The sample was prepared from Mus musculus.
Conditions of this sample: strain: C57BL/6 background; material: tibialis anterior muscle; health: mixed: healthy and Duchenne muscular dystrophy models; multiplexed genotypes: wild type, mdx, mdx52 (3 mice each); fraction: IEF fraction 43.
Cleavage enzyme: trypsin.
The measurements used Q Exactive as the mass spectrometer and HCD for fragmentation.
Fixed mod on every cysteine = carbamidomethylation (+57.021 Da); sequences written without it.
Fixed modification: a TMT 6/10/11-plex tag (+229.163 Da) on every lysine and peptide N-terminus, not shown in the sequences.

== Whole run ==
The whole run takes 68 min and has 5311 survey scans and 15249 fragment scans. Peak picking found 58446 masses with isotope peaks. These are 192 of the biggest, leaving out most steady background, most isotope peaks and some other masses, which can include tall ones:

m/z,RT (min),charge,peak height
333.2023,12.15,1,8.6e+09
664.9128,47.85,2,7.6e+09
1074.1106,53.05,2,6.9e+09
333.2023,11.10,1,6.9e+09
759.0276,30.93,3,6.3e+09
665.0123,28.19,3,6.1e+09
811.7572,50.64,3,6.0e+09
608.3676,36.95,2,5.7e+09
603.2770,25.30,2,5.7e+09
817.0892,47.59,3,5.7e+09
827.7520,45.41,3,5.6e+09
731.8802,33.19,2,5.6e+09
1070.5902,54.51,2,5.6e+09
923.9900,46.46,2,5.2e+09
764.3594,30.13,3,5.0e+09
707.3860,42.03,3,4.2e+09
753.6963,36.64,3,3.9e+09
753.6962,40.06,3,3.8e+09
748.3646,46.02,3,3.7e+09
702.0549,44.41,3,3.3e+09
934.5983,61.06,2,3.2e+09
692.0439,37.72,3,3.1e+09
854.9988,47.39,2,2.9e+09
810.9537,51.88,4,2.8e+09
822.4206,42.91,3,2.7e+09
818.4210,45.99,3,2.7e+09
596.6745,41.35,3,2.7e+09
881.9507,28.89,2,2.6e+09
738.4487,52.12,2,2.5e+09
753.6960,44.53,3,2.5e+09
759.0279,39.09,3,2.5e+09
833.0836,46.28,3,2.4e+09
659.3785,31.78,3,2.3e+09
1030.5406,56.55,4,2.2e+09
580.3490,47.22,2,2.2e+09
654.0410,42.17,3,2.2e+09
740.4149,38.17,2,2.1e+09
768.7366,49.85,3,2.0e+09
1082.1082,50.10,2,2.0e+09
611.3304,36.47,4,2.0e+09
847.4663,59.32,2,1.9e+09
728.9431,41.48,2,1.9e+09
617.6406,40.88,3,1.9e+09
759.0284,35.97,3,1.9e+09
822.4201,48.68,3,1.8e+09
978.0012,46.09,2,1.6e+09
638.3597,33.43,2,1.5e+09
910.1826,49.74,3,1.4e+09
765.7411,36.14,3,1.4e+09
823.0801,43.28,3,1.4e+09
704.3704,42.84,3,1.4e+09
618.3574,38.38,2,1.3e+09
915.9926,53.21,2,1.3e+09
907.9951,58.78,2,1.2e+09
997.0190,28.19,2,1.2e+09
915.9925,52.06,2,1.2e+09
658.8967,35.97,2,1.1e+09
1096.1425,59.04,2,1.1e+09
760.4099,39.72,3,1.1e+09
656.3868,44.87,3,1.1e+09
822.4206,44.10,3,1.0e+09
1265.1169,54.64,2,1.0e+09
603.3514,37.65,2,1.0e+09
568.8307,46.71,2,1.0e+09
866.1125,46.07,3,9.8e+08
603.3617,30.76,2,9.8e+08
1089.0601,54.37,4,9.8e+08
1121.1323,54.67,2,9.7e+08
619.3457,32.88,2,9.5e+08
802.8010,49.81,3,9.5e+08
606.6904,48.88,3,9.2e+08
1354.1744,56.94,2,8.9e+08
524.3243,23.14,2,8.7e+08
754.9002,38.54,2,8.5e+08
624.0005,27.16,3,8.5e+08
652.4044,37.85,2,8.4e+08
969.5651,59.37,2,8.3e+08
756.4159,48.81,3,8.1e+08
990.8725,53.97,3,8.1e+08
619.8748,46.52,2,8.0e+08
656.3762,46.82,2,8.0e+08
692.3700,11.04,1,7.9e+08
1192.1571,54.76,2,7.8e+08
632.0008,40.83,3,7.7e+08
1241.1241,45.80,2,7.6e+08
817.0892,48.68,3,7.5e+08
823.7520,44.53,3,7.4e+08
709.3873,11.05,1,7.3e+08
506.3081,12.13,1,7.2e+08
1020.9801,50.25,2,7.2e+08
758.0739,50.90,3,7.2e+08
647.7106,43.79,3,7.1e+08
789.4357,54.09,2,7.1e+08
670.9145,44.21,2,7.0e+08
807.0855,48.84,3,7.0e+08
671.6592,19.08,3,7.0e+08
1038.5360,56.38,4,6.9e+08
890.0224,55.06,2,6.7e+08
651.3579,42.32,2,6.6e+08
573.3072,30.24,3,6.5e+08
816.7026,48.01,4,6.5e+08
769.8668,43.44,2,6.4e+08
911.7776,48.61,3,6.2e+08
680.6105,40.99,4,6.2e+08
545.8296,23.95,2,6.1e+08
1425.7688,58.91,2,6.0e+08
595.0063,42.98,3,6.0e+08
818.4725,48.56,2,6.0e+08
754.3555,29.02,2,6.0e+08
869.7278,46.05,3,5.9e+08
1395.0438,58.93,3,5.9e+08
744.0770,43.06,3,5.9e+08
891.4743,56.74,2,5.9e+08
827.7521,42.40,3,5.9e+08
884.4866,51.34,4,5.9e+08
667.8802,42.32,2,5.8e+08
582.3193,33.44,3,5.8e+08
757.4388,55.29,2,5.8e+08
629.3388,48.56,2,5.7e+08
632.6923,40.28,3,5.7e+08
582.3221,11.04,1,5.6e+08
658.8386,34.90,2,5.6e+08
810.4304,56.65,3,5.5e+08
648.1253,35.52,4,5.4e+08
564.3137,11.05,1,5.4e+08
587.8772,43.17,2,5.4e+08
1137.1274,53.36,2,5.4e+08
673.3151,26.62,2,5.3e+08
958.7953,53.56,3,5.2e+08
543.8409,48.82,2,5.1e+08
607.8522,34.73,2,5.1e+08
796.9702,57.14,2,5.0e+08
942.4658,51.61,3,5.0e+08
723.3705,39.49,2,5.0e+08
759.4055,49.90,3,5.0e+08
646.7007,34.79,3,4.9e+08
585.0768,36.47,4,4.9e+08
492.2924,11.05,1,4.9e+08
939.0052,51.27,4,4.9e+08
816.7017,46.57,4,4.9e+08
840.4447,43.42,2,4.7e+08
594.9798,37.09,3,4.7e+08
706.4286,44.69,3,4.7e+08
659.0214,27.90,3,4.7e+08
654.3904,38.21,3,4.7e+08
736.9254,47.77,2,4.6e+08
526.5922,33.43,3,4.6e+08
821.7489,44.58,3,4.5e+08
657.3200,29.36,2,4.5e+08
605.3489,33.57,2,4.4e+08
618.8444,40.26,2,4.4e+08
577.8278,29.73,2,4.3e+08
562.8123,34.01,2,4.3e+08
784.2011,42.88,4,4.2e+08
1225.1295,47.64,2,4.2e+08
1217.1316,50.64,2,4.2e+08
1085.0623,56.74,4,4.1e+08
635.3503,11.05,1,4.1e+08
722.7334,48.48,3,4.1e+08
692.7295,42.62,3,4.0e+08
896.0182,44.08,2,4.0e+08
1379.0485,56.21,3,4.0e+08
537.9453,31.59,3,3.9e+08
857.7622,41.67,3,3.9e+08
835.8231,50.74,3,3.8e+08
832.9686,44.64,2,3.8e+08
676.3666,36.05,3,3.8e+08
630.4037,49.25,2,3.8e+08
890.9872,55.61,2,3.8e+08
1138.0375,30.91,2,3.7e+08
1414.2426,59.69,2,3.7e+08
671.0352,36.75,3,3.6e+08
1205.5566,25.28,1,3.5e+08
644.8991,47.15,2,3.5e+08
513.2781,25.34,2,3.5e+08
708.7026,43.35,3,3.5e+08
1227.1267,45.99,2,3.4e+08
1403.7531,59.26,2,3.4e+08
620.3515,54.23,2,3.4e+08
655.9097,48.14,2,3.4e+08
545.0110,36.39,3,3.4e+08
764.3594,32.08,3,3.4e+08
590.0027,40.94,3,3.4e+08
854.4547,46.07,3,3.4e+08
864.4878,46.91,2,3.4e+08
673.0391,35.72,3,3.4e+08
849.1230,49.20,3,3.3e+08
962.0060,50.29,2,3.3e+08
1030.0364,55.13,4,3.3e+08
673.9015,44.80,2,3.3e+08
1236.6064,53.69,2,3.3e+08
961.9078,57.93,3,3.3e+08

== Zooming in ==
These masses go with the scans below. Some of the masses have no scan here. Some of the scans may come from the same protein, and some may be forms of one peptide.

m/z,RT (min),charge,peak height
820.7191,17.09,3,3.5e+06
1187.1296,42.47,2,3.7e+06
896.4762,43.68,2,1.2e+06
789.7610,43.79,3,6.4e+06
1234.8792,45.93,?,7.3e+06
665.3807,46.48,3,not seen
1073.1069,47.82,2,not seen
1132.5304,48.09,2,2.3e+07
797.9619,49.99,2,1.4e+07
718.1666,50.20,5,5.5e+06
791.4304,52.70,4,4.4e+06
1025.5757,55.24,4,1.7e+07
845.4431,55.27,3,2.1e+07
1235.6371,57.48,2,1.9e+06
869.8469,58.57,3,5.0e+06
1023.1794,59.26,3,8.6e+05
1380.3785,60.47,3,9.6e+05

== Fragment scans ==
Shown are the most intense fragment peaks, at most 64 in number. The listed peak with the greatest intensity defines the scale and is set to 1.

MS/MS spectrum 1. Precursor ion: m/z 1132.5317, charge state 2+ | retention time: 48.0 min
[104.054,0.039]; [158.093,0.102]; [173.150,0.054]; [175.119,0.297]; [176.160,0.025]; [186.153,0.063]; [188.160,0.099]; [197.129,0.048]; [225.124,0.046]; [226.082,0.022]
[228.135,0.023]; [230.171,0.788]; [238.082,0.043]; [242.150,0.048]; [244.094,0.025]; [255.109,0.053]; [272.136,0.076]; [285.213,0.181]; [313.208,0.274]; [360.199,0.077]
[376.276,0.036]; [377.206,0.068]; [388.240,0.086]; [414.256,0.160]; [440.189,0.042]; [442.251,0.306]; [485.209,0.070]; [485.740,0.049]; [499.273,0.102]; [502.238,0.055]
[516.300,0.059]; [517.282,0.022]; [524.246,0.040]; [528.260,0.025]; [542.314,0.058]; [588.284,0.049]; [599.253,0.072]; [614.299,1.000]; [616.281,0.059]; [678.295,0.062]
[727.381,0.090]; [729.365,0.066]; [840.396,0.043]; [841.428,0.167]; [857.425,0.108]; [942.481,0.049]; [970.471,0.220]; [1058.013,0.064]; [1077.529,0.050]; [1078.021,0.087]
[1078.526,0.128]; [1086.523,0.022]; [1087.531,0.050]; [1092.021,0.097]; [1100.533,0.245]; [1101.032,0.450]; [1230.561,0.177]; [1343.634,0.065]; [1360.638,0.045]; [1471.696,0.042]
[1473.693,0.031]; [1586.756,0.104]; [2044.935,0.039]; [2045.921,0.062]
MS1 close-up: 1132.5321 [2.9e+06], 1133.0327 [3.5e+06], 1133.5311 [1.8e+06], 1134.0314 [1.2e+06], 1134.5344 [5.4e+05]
Marked peaks: none
Potential peptides: unidentified

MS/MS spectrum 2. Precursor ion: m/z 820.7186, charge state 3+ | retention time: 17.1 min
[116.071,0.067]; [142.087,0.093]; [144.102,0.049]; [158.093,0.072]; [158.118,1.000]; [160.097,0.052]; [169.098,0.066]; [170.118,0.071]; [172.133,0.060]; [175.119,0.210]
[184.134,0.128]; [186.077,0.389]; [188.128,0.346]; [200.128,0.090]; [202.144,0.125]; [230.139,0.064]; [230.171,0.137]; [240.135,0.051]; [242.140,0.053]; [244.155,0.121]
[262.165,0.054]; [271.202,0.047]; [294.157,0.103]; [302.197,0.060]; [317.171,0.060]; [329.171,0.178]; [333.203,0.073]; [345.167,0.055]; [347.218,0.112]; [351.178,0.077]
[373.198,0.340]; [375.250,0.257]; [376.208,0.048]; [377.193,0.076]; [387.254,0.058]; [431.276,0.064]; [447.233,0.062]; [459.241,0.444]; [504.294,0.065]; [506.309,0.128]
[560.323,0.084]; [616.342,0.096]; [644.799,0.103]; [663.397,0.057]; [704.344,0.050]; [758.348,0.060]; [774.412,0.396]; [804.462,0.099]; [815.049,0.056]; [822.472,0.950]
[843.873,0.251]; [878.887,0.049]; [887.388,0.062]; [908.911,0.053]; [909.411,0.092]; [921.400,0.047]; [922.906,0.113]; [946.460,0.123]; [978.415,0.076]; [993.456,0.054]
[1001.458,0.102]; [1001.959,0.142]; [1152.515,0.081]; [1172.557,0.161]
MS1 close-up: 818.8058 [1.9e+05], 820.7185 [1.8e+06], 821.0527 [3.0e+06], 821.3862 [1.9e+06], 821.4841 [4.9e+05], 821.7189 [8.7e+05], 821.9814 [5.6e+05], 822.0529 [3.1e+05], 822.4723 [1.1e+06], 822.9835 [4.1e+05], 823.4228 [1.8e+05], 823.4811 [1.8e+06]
Marked peaks: {"175.12": "y1 +R", "616.34": "y6", "774.41": "y8 +SA", "946.46": "y10 +GD", "1172.56": "y12 +PE", "1001.46": "y21++", "459.24": "b3 +GGD", "704.34": "b6 +TGS", "921.40": "b8 +GC", "978.42": "b9 +G", "644.80": "b12++ +PGR", "843.87": "b16++", "887.39": "b17++ +S", "922.91": "b18++ +A", "158.09": "y1-NH3", "815.05": "precursor-NH3+++", "240.14": "internal APA", "230.17": "tag ion", "1001.96": "y21++ iso1"}
Potential peptides: {"GGDTGSGCGPGRPEGDSAPAATTR": 0.90}

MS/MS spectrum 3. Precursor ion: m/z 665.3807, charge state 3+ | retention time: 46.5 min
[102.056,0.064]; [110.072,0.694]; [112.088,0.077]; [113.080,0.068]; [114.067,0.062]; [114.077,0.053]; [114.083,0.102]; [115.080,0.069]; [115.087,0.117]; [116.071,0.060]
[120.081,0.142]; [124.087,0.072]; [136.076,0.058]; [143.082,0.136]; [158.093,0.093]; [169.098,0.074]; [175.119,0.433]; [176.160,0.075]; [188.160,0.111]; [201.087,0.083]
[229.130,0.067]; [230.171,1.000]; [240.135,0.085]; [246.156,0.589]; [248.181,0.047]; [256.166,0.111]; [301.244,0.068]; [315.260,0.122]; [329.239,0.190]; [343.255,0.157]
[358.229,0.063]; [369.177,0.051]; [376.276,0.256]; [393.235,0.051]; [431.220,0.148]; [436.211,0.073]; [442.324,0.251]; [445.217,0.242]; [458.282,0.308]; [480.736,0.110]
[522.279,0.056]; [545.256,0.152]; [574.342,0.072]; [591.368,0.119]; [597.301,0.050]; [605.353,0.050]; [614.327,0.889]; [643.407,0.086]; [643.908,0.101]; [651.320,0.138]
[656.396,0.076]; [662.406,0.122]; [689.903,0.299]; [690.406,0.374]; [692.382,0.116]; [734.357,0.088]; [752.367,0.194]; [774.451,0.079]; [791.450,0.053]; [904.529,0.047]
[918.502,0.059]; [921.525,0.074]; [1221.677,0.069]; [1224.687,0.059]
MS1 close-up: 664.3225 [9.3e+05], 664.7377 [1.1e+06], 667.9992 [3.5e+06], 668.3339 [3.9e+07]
Marked peaks: {"175.12": "y1 +R", "246.16": "y2 +A", "614.33": "y6", "343.26": "b1 +L", "458.28": "b2 +D", "605.35": "b3 +F", "692.38": "b4 +S", "689.90": "b8++", "158.09": "y1-NH3", "229.13": "y2-NH3", "597.30": "y6-NH3", "315.26": "a1", "240.14": "internal PAA", "369.18": "internal PAAE", "574.34": "internal TKD", "102.06": "E immonium", "112.09": "R-NH3 immonium", "120.08": "F immonium", "230.17": "tag ion", "690.41": "b8++ iso1"}
Potential peptides: {"LDFSITKDPAAEAR as its M+2 isotope": 0.99}

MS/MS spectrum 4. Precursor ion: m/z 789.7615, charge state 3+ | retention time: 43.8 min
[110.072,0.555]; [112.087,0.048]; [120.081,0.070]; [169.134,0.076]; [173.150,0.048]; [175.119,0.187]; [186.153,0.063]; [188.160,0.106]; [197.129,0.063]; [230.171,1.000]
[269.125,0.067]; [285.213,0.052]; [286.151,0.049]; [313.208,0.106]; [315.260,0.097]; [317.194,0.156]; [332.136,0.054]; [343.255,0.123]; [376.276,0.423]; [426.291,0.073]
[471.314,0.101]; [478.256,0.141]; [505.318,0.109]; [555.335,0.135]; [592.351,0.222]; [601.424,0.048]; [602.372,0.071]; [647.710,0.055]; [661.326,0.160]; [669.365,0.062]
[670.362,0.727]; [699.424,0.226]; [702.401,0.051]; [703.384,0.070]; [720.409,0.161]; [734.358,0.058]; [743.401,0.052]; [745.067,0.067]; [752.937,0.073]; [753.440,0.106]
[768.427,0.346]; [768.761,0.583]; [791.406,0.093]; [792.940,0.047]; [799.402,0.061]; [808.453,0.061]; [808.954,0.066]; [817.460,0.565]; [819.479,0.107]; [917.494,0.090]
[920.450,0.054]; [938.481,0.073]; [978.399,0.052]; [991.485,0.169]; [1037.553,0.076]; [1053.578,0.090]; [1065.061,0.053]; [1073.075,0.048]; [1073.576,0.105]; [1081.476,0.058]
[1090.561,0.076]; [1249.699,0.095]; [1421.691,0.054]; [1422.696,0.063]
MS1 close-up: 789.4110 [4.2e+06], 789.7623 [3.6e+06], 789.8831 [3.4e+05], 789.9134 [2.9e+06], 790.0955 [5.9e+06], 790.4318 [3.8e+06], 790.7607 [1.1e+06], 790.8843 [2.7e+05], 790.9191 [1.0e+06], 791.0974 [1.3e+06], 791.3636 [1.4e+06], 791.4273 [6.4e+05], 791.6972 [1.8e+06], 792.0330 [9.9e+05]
Marked peaks: {"376.28": "y1 +K", "505.32": "y2 +E", "592.35": "y3 +S", "720.41": "y4 +Q", "819.48": "y5 +V", "1053.58": "y7 +SF", "1249.70": "y9 +PV", "752.94": "y11++ +RV", "817.46": "y12++ +E", "734.36": "b4", "702.40": "y4-H2O", "703.38": "y4-NH3", "808.45": "y12-H2O++", "808.95": "y12-NH3++", "426.29": "b2-CH4SO", "555.34": "b3-CH4SO", "670.36": "b4-CH4SO", "799.40": "b5-CH4SO", "768.43": "precursor-CH4SO+++", "112.09": "R-NH3 immonium", "120.08": "F immonium", "230.17": "tag ion", "753.44": "y11++ iso1", "768.76": "precursor-CH4SO+++ iso1"}
Potential peptides: {"M(+15.99)LEDERVPVSFVQSEK": 0.98}

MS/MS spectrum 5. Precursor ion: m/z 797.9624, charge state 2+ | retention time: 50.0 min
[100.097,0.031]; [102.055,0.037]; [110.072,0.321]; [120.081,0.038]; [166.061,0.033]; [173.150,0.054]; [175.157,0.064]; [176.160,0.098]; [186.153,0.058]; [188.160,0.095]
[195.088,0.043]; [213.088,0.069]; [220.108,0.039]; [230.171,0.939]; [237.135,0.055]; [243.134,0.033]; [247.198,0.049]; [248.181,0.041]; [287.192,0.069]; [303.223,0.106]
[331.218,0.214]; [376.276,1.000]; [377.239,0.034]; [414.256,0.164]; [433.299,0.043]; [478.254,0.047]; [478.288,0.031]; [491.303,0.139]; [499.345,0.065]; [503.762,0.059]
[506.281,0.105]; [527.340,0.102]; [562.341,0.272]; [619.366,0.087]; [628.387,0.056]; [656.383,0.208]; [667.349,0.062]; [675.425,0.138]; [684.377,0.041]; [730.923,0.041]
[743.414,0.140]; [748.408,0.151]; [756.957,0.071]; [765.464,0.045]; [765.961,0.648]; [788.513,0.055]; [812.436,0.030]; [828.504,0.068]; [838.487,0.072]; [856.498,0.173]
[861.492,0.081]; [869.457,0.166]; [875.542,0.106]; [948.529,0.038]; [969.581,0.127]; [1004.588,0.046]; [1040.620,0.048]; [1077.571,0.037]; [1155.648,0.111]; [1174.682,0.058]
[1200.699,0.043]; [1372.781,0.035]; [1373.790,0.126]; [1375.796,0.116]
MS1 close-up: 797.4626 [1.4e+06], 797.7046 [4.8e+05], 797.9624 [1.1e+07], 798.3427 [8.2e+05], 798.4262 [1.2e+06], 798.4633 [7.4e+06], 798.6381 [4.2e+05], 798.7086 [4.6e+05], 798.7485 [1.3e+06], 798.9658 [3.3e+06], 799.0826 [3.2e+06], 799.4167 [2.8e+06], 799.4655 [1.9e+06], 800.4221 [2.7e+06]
Marked peaks: {"376.28": "y1 +K", "491.30": "y2 +D", "562.34": "y3 +A", "675.43": "y4 +I", "788.51": "y5 +L", "875.54": "y6 +S", "1004.59": "y7 +E", "331.22": "b1 +T", "478.25": "b2 +M(+15.99)", "1200.70": "y9-CH4SO", "414.26": "b2-CH4SO", "527.34": "b3-CH4SO", "656.38": "b4-CH4SO", "743.41": "b5-CH4SO", "856.50": "b6-CH4SO", "969.58": "b7-CH4SO", "1040.62": "b8-CH4SO", "1155.65": "b9-CH4SO", "303.22": "a1", "765.96": "precursor-CH4SO++", "102.06": "E immonium", "230.17": "tag ion"}
Potential peptides: {"TM(+15.99)LESLIADK": 0.99}

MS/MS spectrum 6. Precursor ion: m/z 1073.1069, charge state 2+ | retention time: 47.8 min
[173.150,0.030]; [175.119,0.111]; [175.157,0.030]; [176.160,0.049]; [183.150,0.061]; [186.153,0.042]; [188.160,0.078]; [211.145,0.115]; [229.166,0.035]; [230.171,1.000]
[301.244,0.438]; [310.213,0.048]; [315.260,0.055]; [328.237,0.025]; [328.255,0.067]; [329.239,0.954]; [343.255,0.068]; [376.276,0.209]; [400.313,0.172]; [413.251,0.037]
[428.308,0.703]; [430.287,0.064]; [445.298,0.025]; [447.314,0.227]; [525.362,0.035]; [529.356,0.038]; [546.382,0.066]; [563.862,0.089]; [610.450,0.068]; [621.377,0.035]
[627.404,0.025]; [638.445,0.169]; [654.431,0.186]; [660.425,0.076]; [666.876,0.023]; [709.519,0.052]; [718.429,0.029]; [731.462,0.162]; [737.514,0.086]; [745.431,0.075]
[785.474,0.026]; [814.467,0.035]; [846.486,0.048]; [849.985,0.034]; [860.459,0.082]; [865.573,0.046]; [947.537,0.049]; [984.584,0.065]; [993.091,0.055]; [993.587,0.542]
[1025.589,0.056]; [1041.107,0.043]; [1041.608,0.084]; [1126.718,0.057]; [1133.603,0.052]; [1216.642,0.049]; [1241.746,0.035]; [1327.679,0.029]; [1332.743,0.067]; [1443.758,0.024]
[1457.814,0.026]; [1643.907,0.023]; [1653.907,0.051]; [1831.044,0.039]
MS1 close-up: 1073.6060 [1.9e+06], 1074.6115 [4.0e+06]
Marked peaks: {"376.28": "y1 +K", "447.31": "y2 +A", "546.38": "y3 +V", "660.43": "y4 +N", "731.46": "y5 +A", "846.49": "y6 +D", "947.54": "y7 +T", "1133.60": "y9 +GE", "329.24": "b1 +V", "428.31": "b2 +V", "525.36": "b3 +P", "638.45": "b4 +L", "737.51": "b5 +V", "865.57": "b6 +Q", "430.29": "y2-NH3", "529.36": "y3-NH3", "1216.64": "y10-CH4SO", "1443.76": "y12-CH4SO", "1653.91": "y14-CH4SO", "301.24": "a1", "400.31": "a2", "610.45": "a4", "709.52": "a5", "1041.11": "precursor-CH4SO++", "183.15": "internal PL-CO", "211.15": "internal PL", "310.21": "internal VPL", "230.17": "tag ion", "1041.61": "precursor-CH4SO++ iso1"}
Potential peptides: {"VVPLVQM(+15.99)GETDANVAK": 0.99}

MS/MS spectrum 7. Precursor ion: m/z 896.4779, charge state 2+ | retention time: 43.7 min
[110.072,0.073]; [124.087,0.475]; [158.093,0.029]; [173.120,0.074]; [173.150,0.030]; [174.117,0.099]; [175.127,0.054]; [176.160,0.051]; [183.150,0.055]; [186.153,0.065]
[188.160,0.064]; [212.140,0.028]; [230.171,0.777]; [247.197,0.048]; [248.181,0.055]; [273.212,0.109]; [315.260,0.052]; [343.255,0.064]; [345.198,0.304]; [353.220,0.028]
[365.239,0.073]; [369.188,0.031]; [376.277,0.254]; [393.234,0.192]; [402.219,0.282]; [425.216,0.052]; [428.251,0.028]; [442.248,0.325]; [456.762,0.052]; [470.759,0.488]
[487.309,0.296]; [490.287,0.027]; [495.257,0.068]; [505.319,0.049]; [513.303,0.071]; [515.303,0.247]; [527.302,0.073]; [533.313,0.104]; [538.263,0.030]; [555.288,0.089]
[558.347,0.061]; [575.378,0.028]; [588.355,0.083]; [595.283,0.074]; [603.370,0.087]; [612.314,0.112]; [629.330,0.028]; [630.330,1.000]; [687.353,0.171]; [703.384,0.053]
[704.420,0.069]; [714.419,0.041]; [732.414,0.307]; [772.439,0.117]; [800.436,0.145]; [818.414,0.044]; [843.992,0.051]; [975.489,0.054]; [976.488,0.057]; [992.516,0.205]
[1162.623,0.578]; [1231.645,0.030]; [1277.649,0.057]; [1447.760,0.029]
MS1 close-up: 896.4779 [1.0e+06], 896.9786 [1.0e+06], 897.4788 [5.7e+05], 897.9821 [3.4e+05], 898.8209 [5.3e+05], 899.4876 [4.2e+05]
Marked peaks: none
Potential peptides: no peptide assigned

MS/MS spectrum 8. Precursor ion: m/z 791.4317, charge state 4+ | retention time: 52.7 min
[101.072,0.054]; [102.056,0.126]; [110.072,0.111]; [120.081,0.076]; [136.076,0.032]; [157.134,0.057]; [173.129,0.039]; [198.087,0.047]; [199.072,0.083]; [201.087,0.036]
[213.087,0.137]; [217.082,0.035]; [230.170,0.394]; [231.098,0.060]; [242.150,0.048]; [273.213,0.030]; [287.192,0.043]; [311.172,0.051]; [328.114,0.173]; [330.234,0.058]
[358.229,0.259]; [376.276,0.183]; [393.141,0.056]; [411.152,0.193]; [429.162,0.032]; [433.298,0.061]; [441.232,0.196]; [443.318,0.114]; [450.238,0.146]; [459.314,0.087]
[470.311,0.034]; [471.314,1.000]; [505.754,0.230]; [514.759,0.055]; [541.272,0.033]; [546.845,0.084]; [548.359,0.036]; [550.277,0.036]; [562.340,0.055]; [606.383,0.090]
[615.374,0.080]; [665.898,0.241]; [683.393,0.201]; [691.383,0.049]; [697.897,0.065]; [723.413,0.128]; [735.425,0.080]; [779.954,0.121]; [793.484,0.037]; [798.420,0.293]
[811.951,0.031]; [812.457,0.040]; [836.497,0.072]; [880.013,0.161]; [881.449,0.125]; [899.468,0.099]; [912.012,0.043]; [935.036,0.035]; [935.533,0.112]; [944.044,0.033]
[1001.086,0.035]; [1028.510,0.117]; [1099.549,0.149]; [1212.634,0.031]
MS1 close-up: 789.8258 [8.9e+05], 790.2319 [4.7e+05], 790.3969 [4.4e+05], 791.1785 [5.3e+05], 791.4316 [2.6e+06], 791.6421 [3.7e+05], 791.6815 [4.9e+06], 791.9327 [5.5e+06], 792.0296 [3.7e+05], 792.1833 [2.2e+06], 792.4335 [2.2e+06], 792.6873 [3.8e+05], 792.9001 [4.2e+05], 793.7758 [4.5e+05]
Marked peaks: {"376.28": "y1 +K", "697.90": "y7++", "811.95": "y9++ +ID", "912.01": "y11++ +SL", "287.19": "b1 +G", "358.23": "b2 +A", "471.31": "b3 +L", "683.39": "b5 +PD", "798.42": "b6 +D", "899.47": "b7 +T", "1028.51": "b8 +E", "1099.55": "b9 +A", "1212.63": "b10 +L", "459.31": "y2-CH4SO", "606.38": "y3-CH4SO", "735.43": "y4-CH4SO", "665.90": "y7-CH4SO++", "779.95": "y9-CH4SO++", "880.01": "y11-CH4SO++", "881.45": "b7-H2O", "330.23": "a2", "443.32": "a3", "199.07": "internal DT-H2O", "201.09": "internal EA", "213.09": "internal PD", "217.08": "internal DT", "231.10": "internal TE", "242.15": "internal LQ", "328.11": "internal PDD", "429.16": "internal PDDT", "101.07": "Q immonium", "102.06": "E immonium", "110.07": "H immonium", "120.08": "F immonium", "230.17": "tag ion", "812.46": "y9++ iso1"}
Potential peptides: {"GALPDDTEALQSLIDTHKEFM(+15.99)K": 0.99}

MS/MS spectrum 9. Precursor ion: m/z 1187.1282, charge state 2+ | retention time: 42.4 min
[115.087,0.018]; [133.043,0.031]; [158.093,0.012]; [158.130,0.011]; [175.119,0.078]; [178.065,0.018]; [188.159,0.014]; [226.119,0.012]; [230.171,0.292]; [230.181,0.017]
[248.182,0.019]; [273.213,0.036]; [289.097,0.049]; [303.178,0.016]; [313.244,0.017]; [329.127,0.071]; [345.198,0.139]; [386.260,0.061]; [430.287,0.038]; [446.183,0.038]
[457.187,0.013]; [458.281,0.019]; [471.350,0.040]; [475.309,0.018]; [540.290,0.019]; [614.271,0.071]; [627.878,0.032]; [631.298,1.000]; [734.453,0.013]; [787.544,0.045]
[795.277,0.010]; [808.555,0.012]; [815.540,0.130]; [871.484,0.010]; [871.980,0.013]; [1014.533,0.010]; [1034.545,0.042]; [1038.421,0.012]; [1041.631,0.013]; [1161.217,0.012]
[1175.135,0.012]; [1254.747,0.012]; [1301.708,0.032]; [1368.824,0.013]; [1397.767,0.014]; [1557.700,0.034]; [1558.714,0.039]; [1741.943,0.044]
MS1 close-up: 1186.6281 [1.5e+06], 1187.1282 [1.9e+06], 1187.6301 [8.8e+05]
Marked peaks: {"175.12": "y1 +R", "303.18": "y2 +Q", "631.30": "y5 +PAC", "1014.53": "y15++", "345.20": "b1 +D", "458.28": "b2 +L", "815.54": "b3 +K", "1041.63": "b5 +PE", "1254.75": "b7 +NV", "1741.94": "b11", "871.48": "b11++", "158.09": "y1-NH3", "446.18": "y3-NH3", "614.27": "y5-NH3", "430.29": "a2", "787.54": "a3", "289.10": "internal CQ", "329.13": "internal PAC", "457.19": "internal PACQ", "471.35": "internal LK", "133.04": "C(cam) immonium", "230.17": "tag ion", "871.98": "b11++ iso1"}
Potential peptides: {"DLKPENVLVCDPACQR as its M+1 isotope": 0.99}

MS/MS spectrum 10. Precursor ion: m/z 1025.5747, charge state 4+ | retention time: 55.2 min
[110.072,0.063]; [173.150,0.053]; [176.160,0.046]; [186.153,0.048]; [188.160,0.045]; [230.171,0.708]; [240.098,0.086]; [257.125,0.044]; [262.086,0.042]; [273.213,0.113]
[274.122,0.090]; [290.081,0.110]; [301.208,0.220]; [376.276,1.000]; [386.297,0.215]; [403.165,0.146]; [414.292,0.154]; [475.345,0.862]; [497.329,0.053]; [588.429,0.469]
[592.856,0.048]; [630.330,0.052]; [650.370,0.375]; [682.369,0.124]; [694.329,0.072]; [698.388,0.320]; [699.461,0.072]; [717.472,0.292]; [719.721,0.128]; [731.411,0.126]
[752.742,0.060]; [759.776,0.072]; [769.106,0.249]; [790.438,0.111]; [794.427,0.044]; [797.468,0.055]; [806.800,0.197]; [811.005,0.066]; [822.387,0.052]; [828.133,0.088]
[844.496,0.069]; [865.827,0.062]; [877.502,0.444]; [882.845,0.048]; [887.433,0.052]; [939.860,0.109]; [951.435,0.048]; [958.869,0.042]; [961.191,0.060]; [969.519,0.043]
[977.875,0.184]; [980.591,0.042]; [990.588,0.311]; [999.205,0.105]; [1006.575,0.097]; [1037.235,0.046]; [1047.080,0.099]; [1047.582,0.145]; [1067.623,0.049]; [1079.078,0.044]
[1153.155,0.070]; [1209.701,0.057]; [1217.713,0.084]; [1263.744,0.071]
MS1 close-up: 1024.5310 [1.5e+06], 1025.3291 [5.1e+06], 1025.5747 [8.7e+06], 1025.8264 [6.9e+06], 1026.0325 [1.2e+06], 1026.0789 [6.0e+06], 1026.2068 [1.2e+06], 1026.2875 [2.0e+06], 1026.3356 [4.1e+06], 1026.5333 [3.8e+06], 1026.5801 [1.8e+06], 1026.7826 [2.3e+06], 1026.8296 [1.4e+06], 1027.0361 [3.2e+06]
Marked peaks: {"376.28": "y1 +K", "475.35": "y2 +V", "588.43": "y3 +I", "717.47": "y4 +E", "877.50": "y5 +C", "990.59": "y6 +L", "1217.71": "y9 +GGI", "301.21": "b1 +A", "414.29": "b2 +I", "682.37": "b9++", "1079.08": "b14++", "719.72": "b14+++", "752.74": "b15+++ +V", "790.44": "b16+++ +L", "828.13": "b17+++ +I", "865.83": "b18+++ +L", "961.19": "b22+++", "999.21": "b24+++ +GG", "699.46": "y4-H2O", "497.33": "b3-CH4SO", "273.21": "a1", "386.30": "a2", "262.09": "internal CE-CO", "274.12": "internal LC", "290.08": "internal CE", "403.17": "internal LCE", "230.17": "tag ion"}
Potential peptides: {"AIM(+15.99)GSGKEDYTGKDVLILGGGDGGILCEIVK as its M+1 isotope": 0.99}

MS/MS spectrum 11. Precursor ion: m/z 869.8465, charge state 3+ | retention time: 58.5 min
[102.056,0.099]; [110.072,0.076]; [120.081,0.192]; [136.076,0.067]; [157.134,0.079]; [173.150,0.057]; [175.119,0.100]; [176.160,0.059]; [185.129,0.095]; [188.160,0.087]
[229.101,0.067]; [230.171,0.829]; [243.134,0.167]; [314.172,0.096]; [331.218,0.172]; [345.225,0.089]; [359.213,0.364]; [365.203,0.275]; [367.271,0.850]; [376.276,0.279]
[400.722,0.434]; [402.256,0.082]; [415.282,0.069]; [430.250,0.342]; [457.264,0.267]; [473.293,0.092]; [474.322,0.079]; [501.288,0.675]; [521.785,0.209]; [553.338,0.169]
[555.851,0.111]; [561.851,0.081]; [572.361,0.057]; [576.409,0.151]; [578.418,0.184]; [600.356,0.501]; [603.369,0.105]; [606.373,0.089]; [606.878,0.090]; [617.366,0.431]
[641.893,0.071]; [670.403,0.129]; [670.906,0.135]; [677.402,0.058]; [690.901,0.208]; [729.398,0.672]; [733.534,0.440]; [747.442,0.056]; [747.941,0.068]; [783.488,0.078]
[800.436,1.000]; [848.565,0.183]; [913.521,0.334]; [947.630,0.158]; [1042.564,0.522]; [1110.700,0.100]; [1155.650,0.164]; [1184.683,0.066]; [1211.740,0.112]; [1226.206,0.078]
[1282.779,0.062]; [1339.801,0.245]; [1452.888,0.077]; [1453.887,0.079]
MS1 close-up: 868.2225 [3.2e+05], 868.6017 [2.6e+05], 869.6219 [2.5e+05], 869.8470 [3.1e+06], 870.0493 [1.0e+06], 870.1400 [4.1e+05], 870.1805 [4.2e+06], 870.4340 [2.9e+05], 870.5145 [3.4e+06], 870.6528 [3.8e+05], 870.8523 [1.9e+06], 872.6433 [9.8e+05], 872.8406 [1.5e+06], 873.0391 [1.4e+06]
Marked peaks: {"376.28": "y1 +K", "733.53": "y2 +K", "367.27": "y2++", "848.57": "y3 +D", "947.63": "y4 +V", "474.32": "y4++", "1110.70": "y5 +Y", "555.85": "y5++", "1211.74": "y6 +T", "606.37": "y6++", "1282.78": "y7 +A", "641.89": "y7++", "1339.80": "y8 +G", "670.40": "y8++", "1452.89": "y9 +L", "783.49": "y10++ +L", "359.21": "b1 +E", "430.25": "b2 +A", "501.29": "b3 +A", "600.36": "b4 +V", "729.40": "b5 +E", "800.44": "b6 +A", "913.52": "b7 +L", "1042.56": "b8 +E", "1155.65": "b9 +L", "331.22": "a1", "402.26": "a2", "473.29": "a3", "572.36": "a4", "157.13": "internal AL-CO", "185.13": "internal AL", "243.13": "internal LE", "314.17": "internal EAL", "102.06": "E immonium", "136.08": "Y immonium", "230.17": "tag ion", "606.88": "y6++ iso1", "670.91": "y8++ iso1", "1453.89": "y9 iso1"}
Potential peptides: {"EAAVEALELLGATYVDKK": 0.99}

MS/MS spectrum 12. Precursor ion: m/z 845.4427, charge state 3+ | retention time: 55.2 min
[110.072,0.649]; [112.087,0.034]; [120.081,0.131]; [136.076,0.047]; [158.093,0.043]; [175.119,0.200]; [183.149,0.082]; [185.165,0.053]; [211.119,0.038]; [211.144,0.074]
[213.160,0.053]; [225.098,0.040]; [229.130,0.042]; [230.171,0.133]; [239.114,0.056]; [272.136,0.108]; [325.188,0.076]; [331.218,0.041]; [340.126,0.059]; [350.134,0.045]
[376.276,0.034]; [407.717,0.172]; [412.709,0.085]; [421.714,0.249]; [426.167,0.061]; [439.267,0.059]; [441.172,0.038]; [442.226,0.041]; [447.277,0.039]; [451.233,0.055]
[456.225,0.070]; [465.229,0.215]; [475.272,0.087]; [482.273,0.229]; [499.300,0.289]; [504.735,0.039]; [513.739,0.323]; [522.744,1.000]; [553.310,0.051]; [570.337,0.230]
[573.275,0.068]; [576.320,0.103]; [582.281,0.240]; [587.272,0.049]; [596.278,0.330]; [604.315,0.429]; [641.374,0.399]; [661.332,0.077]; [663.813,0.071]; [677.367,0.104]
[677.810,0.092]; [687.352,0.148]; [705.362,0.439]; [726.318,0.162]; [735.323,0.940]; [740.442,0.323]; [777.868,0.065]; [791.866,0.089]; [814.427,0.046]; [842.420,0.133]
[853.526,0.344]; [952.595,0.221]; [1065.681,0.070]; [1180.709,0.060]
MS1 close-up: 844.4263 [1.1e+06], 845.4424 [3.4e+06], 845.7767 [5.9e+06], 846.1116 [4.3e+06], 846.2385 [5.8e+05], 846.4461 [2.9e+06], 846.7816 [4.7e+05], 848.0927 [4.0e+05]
Marked peaks: {"175.12": "y1 +R", "499.30": "y4 +PLN", "570.34": "y5 +A", "641.37": "y6 +A", "740.44": "y7 +V", "853.53": "y8 +L", "952.60": "y9 +V", "1065.68": "y10 +I", "1180.71": "y11 +D", "331.22": "b1 +T", "475.27": "b3 +GS", "604.32": "b4 +E", "705.36": "b5 +T", "842.42": "b6 +H", "421.71": "b6++", "465.23": "b7++ +S", "522.74": "b8++ +D", "596.28": "b9++ +F", "677.81": "b10++ +Y", "735.32": "b11++ +D", "791.87": "b12++ +I", "158.09": "y1-NH3", "272.14": "y2-NH3", "482.27": "y4-NH3", "553.31": "y5-NH3", "687.35": "b5-H2O", "412.71": "b6-H2O++", "456.23": "b7-H2O++", "513.74": "b8-H2O++", "587.27": "b9-H2O++", "726.32": "b11-H2O++", "447.28": "a3", "576.32": "a4", "677.37": "a5", "814.43": "a6", "183.15": "internal PL-CO", "185.17": "internal IV-CO", "211.12": "internal TH-CO", "211.14": "internal PL", "213.16": "internal IV", "225.10": "internal HS", "239.11": "internal TH", "325.19": "internal PLN", "340.13": "internal HSD", "350.13": "internal SDF", "426.17": "internal DFY", "441.17": "internal THSD", "110.07": "H immonium", "112.09": "R-NH3 immonium", "120.08": "F immonium", "136.08": "Y immonium", "230.17": "tag ion"}
Potential peptides: {"TGSETHSDFYDIVLVAAPLNR": 0.99}

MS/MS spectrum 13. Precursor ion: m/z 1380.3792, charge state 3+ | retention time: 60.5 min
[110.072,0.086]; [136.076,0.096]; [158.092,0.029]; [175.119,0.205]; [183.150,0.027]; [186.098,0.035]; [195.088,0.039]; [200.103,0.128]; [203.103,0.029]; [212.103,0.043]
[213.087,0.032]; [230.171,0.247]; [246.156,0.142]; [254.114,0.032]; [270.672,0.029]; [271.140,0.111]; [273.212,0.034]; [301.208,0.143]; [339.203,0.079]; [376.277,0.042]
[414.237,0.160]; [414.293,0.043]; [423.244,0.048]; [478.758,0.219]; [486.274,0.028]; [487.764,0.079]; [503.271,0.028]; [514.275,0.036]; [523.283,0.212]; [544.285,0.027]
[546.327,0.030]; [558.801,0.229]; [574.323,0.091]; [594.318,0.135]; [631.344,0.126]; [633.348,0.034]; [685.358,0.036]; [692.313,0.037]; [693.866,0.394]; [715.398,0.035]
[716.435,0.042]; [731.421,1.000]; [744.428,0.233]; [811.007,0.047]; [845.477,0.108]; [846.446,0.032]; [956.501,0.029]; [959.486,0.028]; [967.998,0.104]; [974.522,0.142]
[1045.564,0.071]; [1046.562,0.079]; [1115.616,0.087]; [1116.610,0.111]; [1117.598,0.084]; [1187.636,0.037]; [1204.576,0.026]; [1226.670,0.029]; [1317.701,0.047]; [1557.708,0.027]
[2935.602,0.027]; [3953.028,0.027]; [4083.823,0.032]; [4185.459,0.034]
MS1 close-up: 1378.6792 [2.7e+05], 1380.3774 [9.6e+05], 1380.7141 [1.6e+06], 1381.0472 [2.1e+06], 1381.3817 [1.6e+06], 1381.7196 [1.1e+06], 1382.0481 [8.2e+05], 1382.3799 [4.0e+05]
Marked peaks: {"175.12": "y1 +R", "246.16": "y2 +A", "731.42": "y6", "846.45": "y7 +D", "1115.62": "y10 +GLV", "968.00": "y18++", "301.21": "b1 +A", "414.29": "b2 +L", "574.32": "b3 +C", "631.34": "b4 +G", "744.43": "b5 +L", "845.48": "b6 +T", "974.52": "b7 +E", "1045.56": "b8 +A", "1187.64": "b10 +AA", "158.09": "y1-NH3", "503.27": "y4-H2O", "959.49": "y18-NH3++", "956.50": "b7-H2O", "273.21": "a1", "546.33": "a3", "716.44": "a5", "195.09": "internal GH", "200.10": "internal AQ", "212.10": "internal PN", "213.09": "internal DP", "271.14": "internal AAQ", "339.20": "internal PIQ", "486.27": "internal PIQF", "110.07": "H immonium", "136.08": "Y immonium", "230.17": "tag ion", "1046.56": "b8 iso1", "1116.61": "y10 iso1"}
Potential peptides: {"ALCGLTEAAAQAAYLVGISDPNSQAGHQGLVDPIQFAR": 0.90}

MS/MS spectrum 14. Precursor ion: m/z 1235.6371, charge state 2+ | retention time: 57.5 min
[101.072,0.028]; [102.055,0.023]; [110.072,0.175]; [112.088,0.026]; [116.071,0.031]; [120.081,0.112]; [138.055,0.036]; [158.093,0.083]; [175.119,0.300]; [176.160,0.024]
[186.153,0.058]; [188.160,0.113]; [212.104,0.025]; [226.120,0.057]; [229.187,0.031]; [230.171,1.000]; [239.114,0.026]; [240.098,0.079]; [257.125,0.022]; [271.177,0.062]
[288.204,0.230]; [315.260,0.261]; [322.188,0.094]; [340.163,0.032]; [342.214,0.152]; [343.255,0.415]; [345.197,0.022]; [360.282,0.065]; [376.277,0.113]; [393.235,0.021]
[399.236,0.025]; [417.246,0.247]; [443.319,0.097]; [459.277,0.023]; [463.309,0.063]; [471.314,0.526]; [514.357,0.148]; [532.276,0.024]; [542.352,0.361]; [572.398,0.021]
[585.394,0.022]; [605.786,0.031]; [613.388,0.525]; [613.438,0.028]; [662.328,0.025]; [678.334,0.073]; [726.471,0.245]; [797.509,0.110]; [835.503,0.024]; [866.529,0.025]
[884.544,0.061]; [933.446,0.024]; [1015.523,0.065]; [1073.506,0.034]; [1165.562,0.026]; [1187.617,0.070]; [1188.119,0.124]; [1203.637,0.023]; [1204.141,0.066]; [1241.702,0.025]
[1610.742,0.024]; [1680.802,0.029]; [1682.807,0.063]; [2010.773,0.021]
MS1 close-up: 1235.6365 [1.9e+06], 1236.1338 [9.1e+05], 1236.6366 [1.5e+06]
Marked peaks: {"175.12": "y1 +R", "288.20": "y2 +L", "417.25": "y3 +E", "532.28": "y4 +D", "343.26": "b1 +L", "471.31": "b2 +Q", "542.35": "b3 +A", "613.39": "b4 +A", "726.47": "b5 +L", "797.51": "b6 +A", "884.54": "b7 +S", "1241.70": "b10 +TQQ", "158.09": "y1-NH3", "271.18": "y2-NH3", "399.24": "y3-H2O", "1165.56": "y9-CH4SO", "1680.80": "y14-CH4SO", "866.53": "b7-H2O", "315.26": "a1", "443.32": "a2", "514.36": "a3", "585.39": "a4", "1203.64": "precursor-CH4SO++", "257.13": "internal QQ", "101.07": "Q immonium", "102.06": "E immonium", "112.09": "R-NH3 immonium", "120.08": "F immonium", "230.17": "tag ion"}
Potential peptides: {"LQAALASTQQFQQM(+15.99)FDELR": 0.99}

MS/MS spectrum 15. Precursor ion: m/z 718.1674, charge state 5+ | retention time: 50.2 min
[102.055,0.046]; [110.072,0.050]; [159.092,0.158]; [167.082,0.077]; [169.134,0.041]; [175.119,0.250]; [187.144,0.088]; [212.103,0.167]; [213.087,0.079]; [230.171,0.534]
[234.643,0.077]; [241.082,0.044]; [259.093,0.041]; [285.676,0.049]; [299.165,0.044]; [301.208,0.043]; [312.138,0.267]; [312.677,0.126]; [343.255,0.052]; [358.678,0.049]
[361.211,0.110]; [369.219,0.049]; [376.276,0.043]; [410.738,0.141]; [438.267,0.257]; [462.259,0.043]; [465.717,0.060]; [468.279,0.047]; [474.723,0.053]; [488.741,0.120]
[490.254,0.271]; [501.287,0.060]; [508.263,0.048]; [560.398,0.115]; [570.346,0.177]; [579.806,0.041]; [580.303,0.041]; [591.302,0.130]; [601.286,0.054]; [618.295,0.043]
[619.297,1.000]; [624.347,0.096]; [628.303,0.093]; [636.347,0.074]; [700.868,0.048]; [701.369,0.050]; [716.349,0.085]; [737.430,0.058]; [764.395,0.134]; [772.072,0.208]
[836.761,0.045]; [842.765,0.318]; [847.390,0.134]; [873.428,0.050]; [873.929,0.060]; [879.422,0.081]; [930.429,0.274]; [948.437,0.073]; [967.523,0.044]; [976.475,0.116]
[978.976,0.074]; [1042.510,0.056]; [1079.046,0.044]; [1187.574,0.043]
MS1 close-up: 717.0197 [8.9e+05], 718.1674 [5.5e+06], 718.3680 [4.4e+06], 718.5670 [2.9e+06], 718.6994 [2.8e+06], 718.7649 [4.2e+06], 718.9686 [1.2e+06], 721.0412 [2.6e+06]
Marked peaks: {"175.12": "y1 +R", "468.28": "y3 +HR", "234.64": "y3++", "299.17": "y4++ +E", "579.81": "y9++", "636.35": "y10++ +I", "700.87": "y11++ +E", "873.43": "y14++ +SEE", "978.98": "y16++ +PN", "772.07": "y17+++ +K", "842.77": "y19+++ +PD", "361.21": "b1 +M", "490.25": "b2 +E", "619.30": "b3 +E", "716.35": "b4 +P", "847.39": "b5 +M", "948.44": "b6 +T", "1042.51": "y8-NH3", "601.29": "b3-H2O", "930.43": "b6-H2O", "462.26": "a2", "591.30": "a3", "212.10": "internal PN", "213.09": "internal PD", "241.08": "internal EE-H2O", "259.09": "internal EE", "570.35": "internal PDK", "102.06": "E immonium", "110.07": "H immonium", "230.17": "tag ion", "580.30": "y9++ iso1", "701.37": "y11++ iso1", "873.93": "y14++ iso1"}
Potential peptides: {"MEEPMTIPDKPNSEEEIVSFVEEHRR": 0.99}

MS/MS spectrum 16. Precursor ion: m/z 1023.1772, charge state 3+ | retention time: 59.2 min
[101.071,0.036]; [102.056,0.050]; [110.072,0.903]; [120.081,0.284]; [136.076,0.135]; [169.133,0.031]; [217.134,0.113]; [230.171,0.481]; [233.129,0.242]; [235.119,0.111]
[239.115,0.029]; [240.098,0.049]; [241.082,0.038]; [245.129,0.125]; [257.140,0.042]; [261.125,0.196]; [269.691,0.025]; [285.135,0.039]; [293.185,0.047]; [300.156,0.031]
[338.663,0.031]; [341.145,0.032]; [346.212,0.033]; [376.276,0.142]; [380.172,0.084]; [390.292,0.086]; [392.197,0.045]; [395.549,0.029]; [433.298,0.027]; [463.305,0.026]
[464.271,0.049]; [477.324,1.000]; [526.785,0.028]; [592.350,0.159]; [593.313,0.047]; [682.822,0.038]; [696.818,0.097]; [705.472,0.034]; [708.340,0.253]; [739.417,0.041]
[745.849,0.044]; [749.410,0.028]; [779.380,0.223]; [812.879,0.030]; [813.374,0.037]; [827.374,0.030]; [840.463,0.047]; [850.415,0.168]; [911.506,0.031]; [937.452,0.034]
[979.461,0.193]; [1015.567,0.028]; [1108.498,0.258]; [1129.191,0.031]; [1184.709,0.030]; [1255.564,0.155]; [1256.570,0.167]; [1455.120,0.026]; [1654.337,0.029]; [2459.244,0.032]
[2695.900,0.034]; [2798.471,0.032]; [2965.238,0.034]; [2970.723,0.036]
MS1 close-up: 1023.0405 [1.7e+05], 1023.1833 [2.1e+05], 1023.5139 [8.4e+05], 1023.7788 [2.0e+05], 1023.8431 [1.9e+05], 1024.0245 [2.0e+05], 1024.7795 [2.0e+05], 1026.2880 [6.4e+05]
Marked peaks: none
Potential peptides: unknown

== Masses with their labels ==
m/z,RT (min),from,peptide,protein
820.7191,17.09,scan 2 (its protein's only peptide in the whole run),GGDTGSGCGPGRPEGDSAPAATTR,Vcf1 (rests on one peptide)
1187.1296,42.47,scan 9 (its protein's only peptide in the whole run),DLKPENVLVCDPACQR as its M+1 isotope,Sbk2 (rests on one peptide)
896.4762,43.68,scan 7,unassigned,-
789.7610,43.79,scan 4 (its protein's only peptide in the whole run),M(+15.99)LEDERVPVSFVQSEK,Lmod3 (rests on one peptide)
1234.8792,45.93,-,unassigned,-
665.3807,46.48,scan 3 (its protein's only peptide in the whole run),LDFSITKDPAAEAR as its M+2 isotope,Rpn1 (rests on one peptide)
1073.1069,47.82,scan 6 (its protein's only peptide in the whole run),VVPLVQM(+15.99)GETDANVAK,Mmab (rests on one peptide)
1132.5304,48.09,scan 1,unassigned,-
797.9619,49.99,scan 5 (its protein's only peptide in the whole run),TM(+15.99)LESLIADK,Cyfip1 (or a close relative) (rests on one peptide)
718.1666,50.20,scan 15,MEEPMTIPDKPNSEEEIVSFVEEHRR,Casq1
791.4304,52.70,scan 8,GALPDDTEALQSLIDTHKEFM(+15.99)K,Macf1
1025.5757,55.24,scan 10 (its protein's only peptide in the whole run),AIM(+15.99)GSGKEDYTGKDVLILGGGDGGILCEIVK as its M+1 isotope,Sms (rests on one peptide)
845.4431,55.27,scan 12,TGSETHSDFYDIVLVAAPLNR,Pcyox1
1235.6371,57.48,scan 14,LQAALASTQQFQQM(+15.99)FDELR,Macf1
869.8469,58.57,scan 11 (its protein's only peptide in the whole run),EAAVEALELLGATYVDKK,Fem1aa (or a close relative) (rests on one peptide)
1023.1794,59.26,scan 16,unassigned,-
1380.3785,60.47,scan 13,ALCGLTEAAAQAAYLVGISDPNSQAGHQGLVDPIQFAR,Tln2

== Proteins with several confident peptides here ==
- Scans 8 and 14: 2 peptides of Microtubule-actin cross-linking factor 1, isoforms 1/2/3/4 (Macf1, Q9QXZ0). These scans cover residues 4752-4770 and 6752-6773 of its 7354 residues.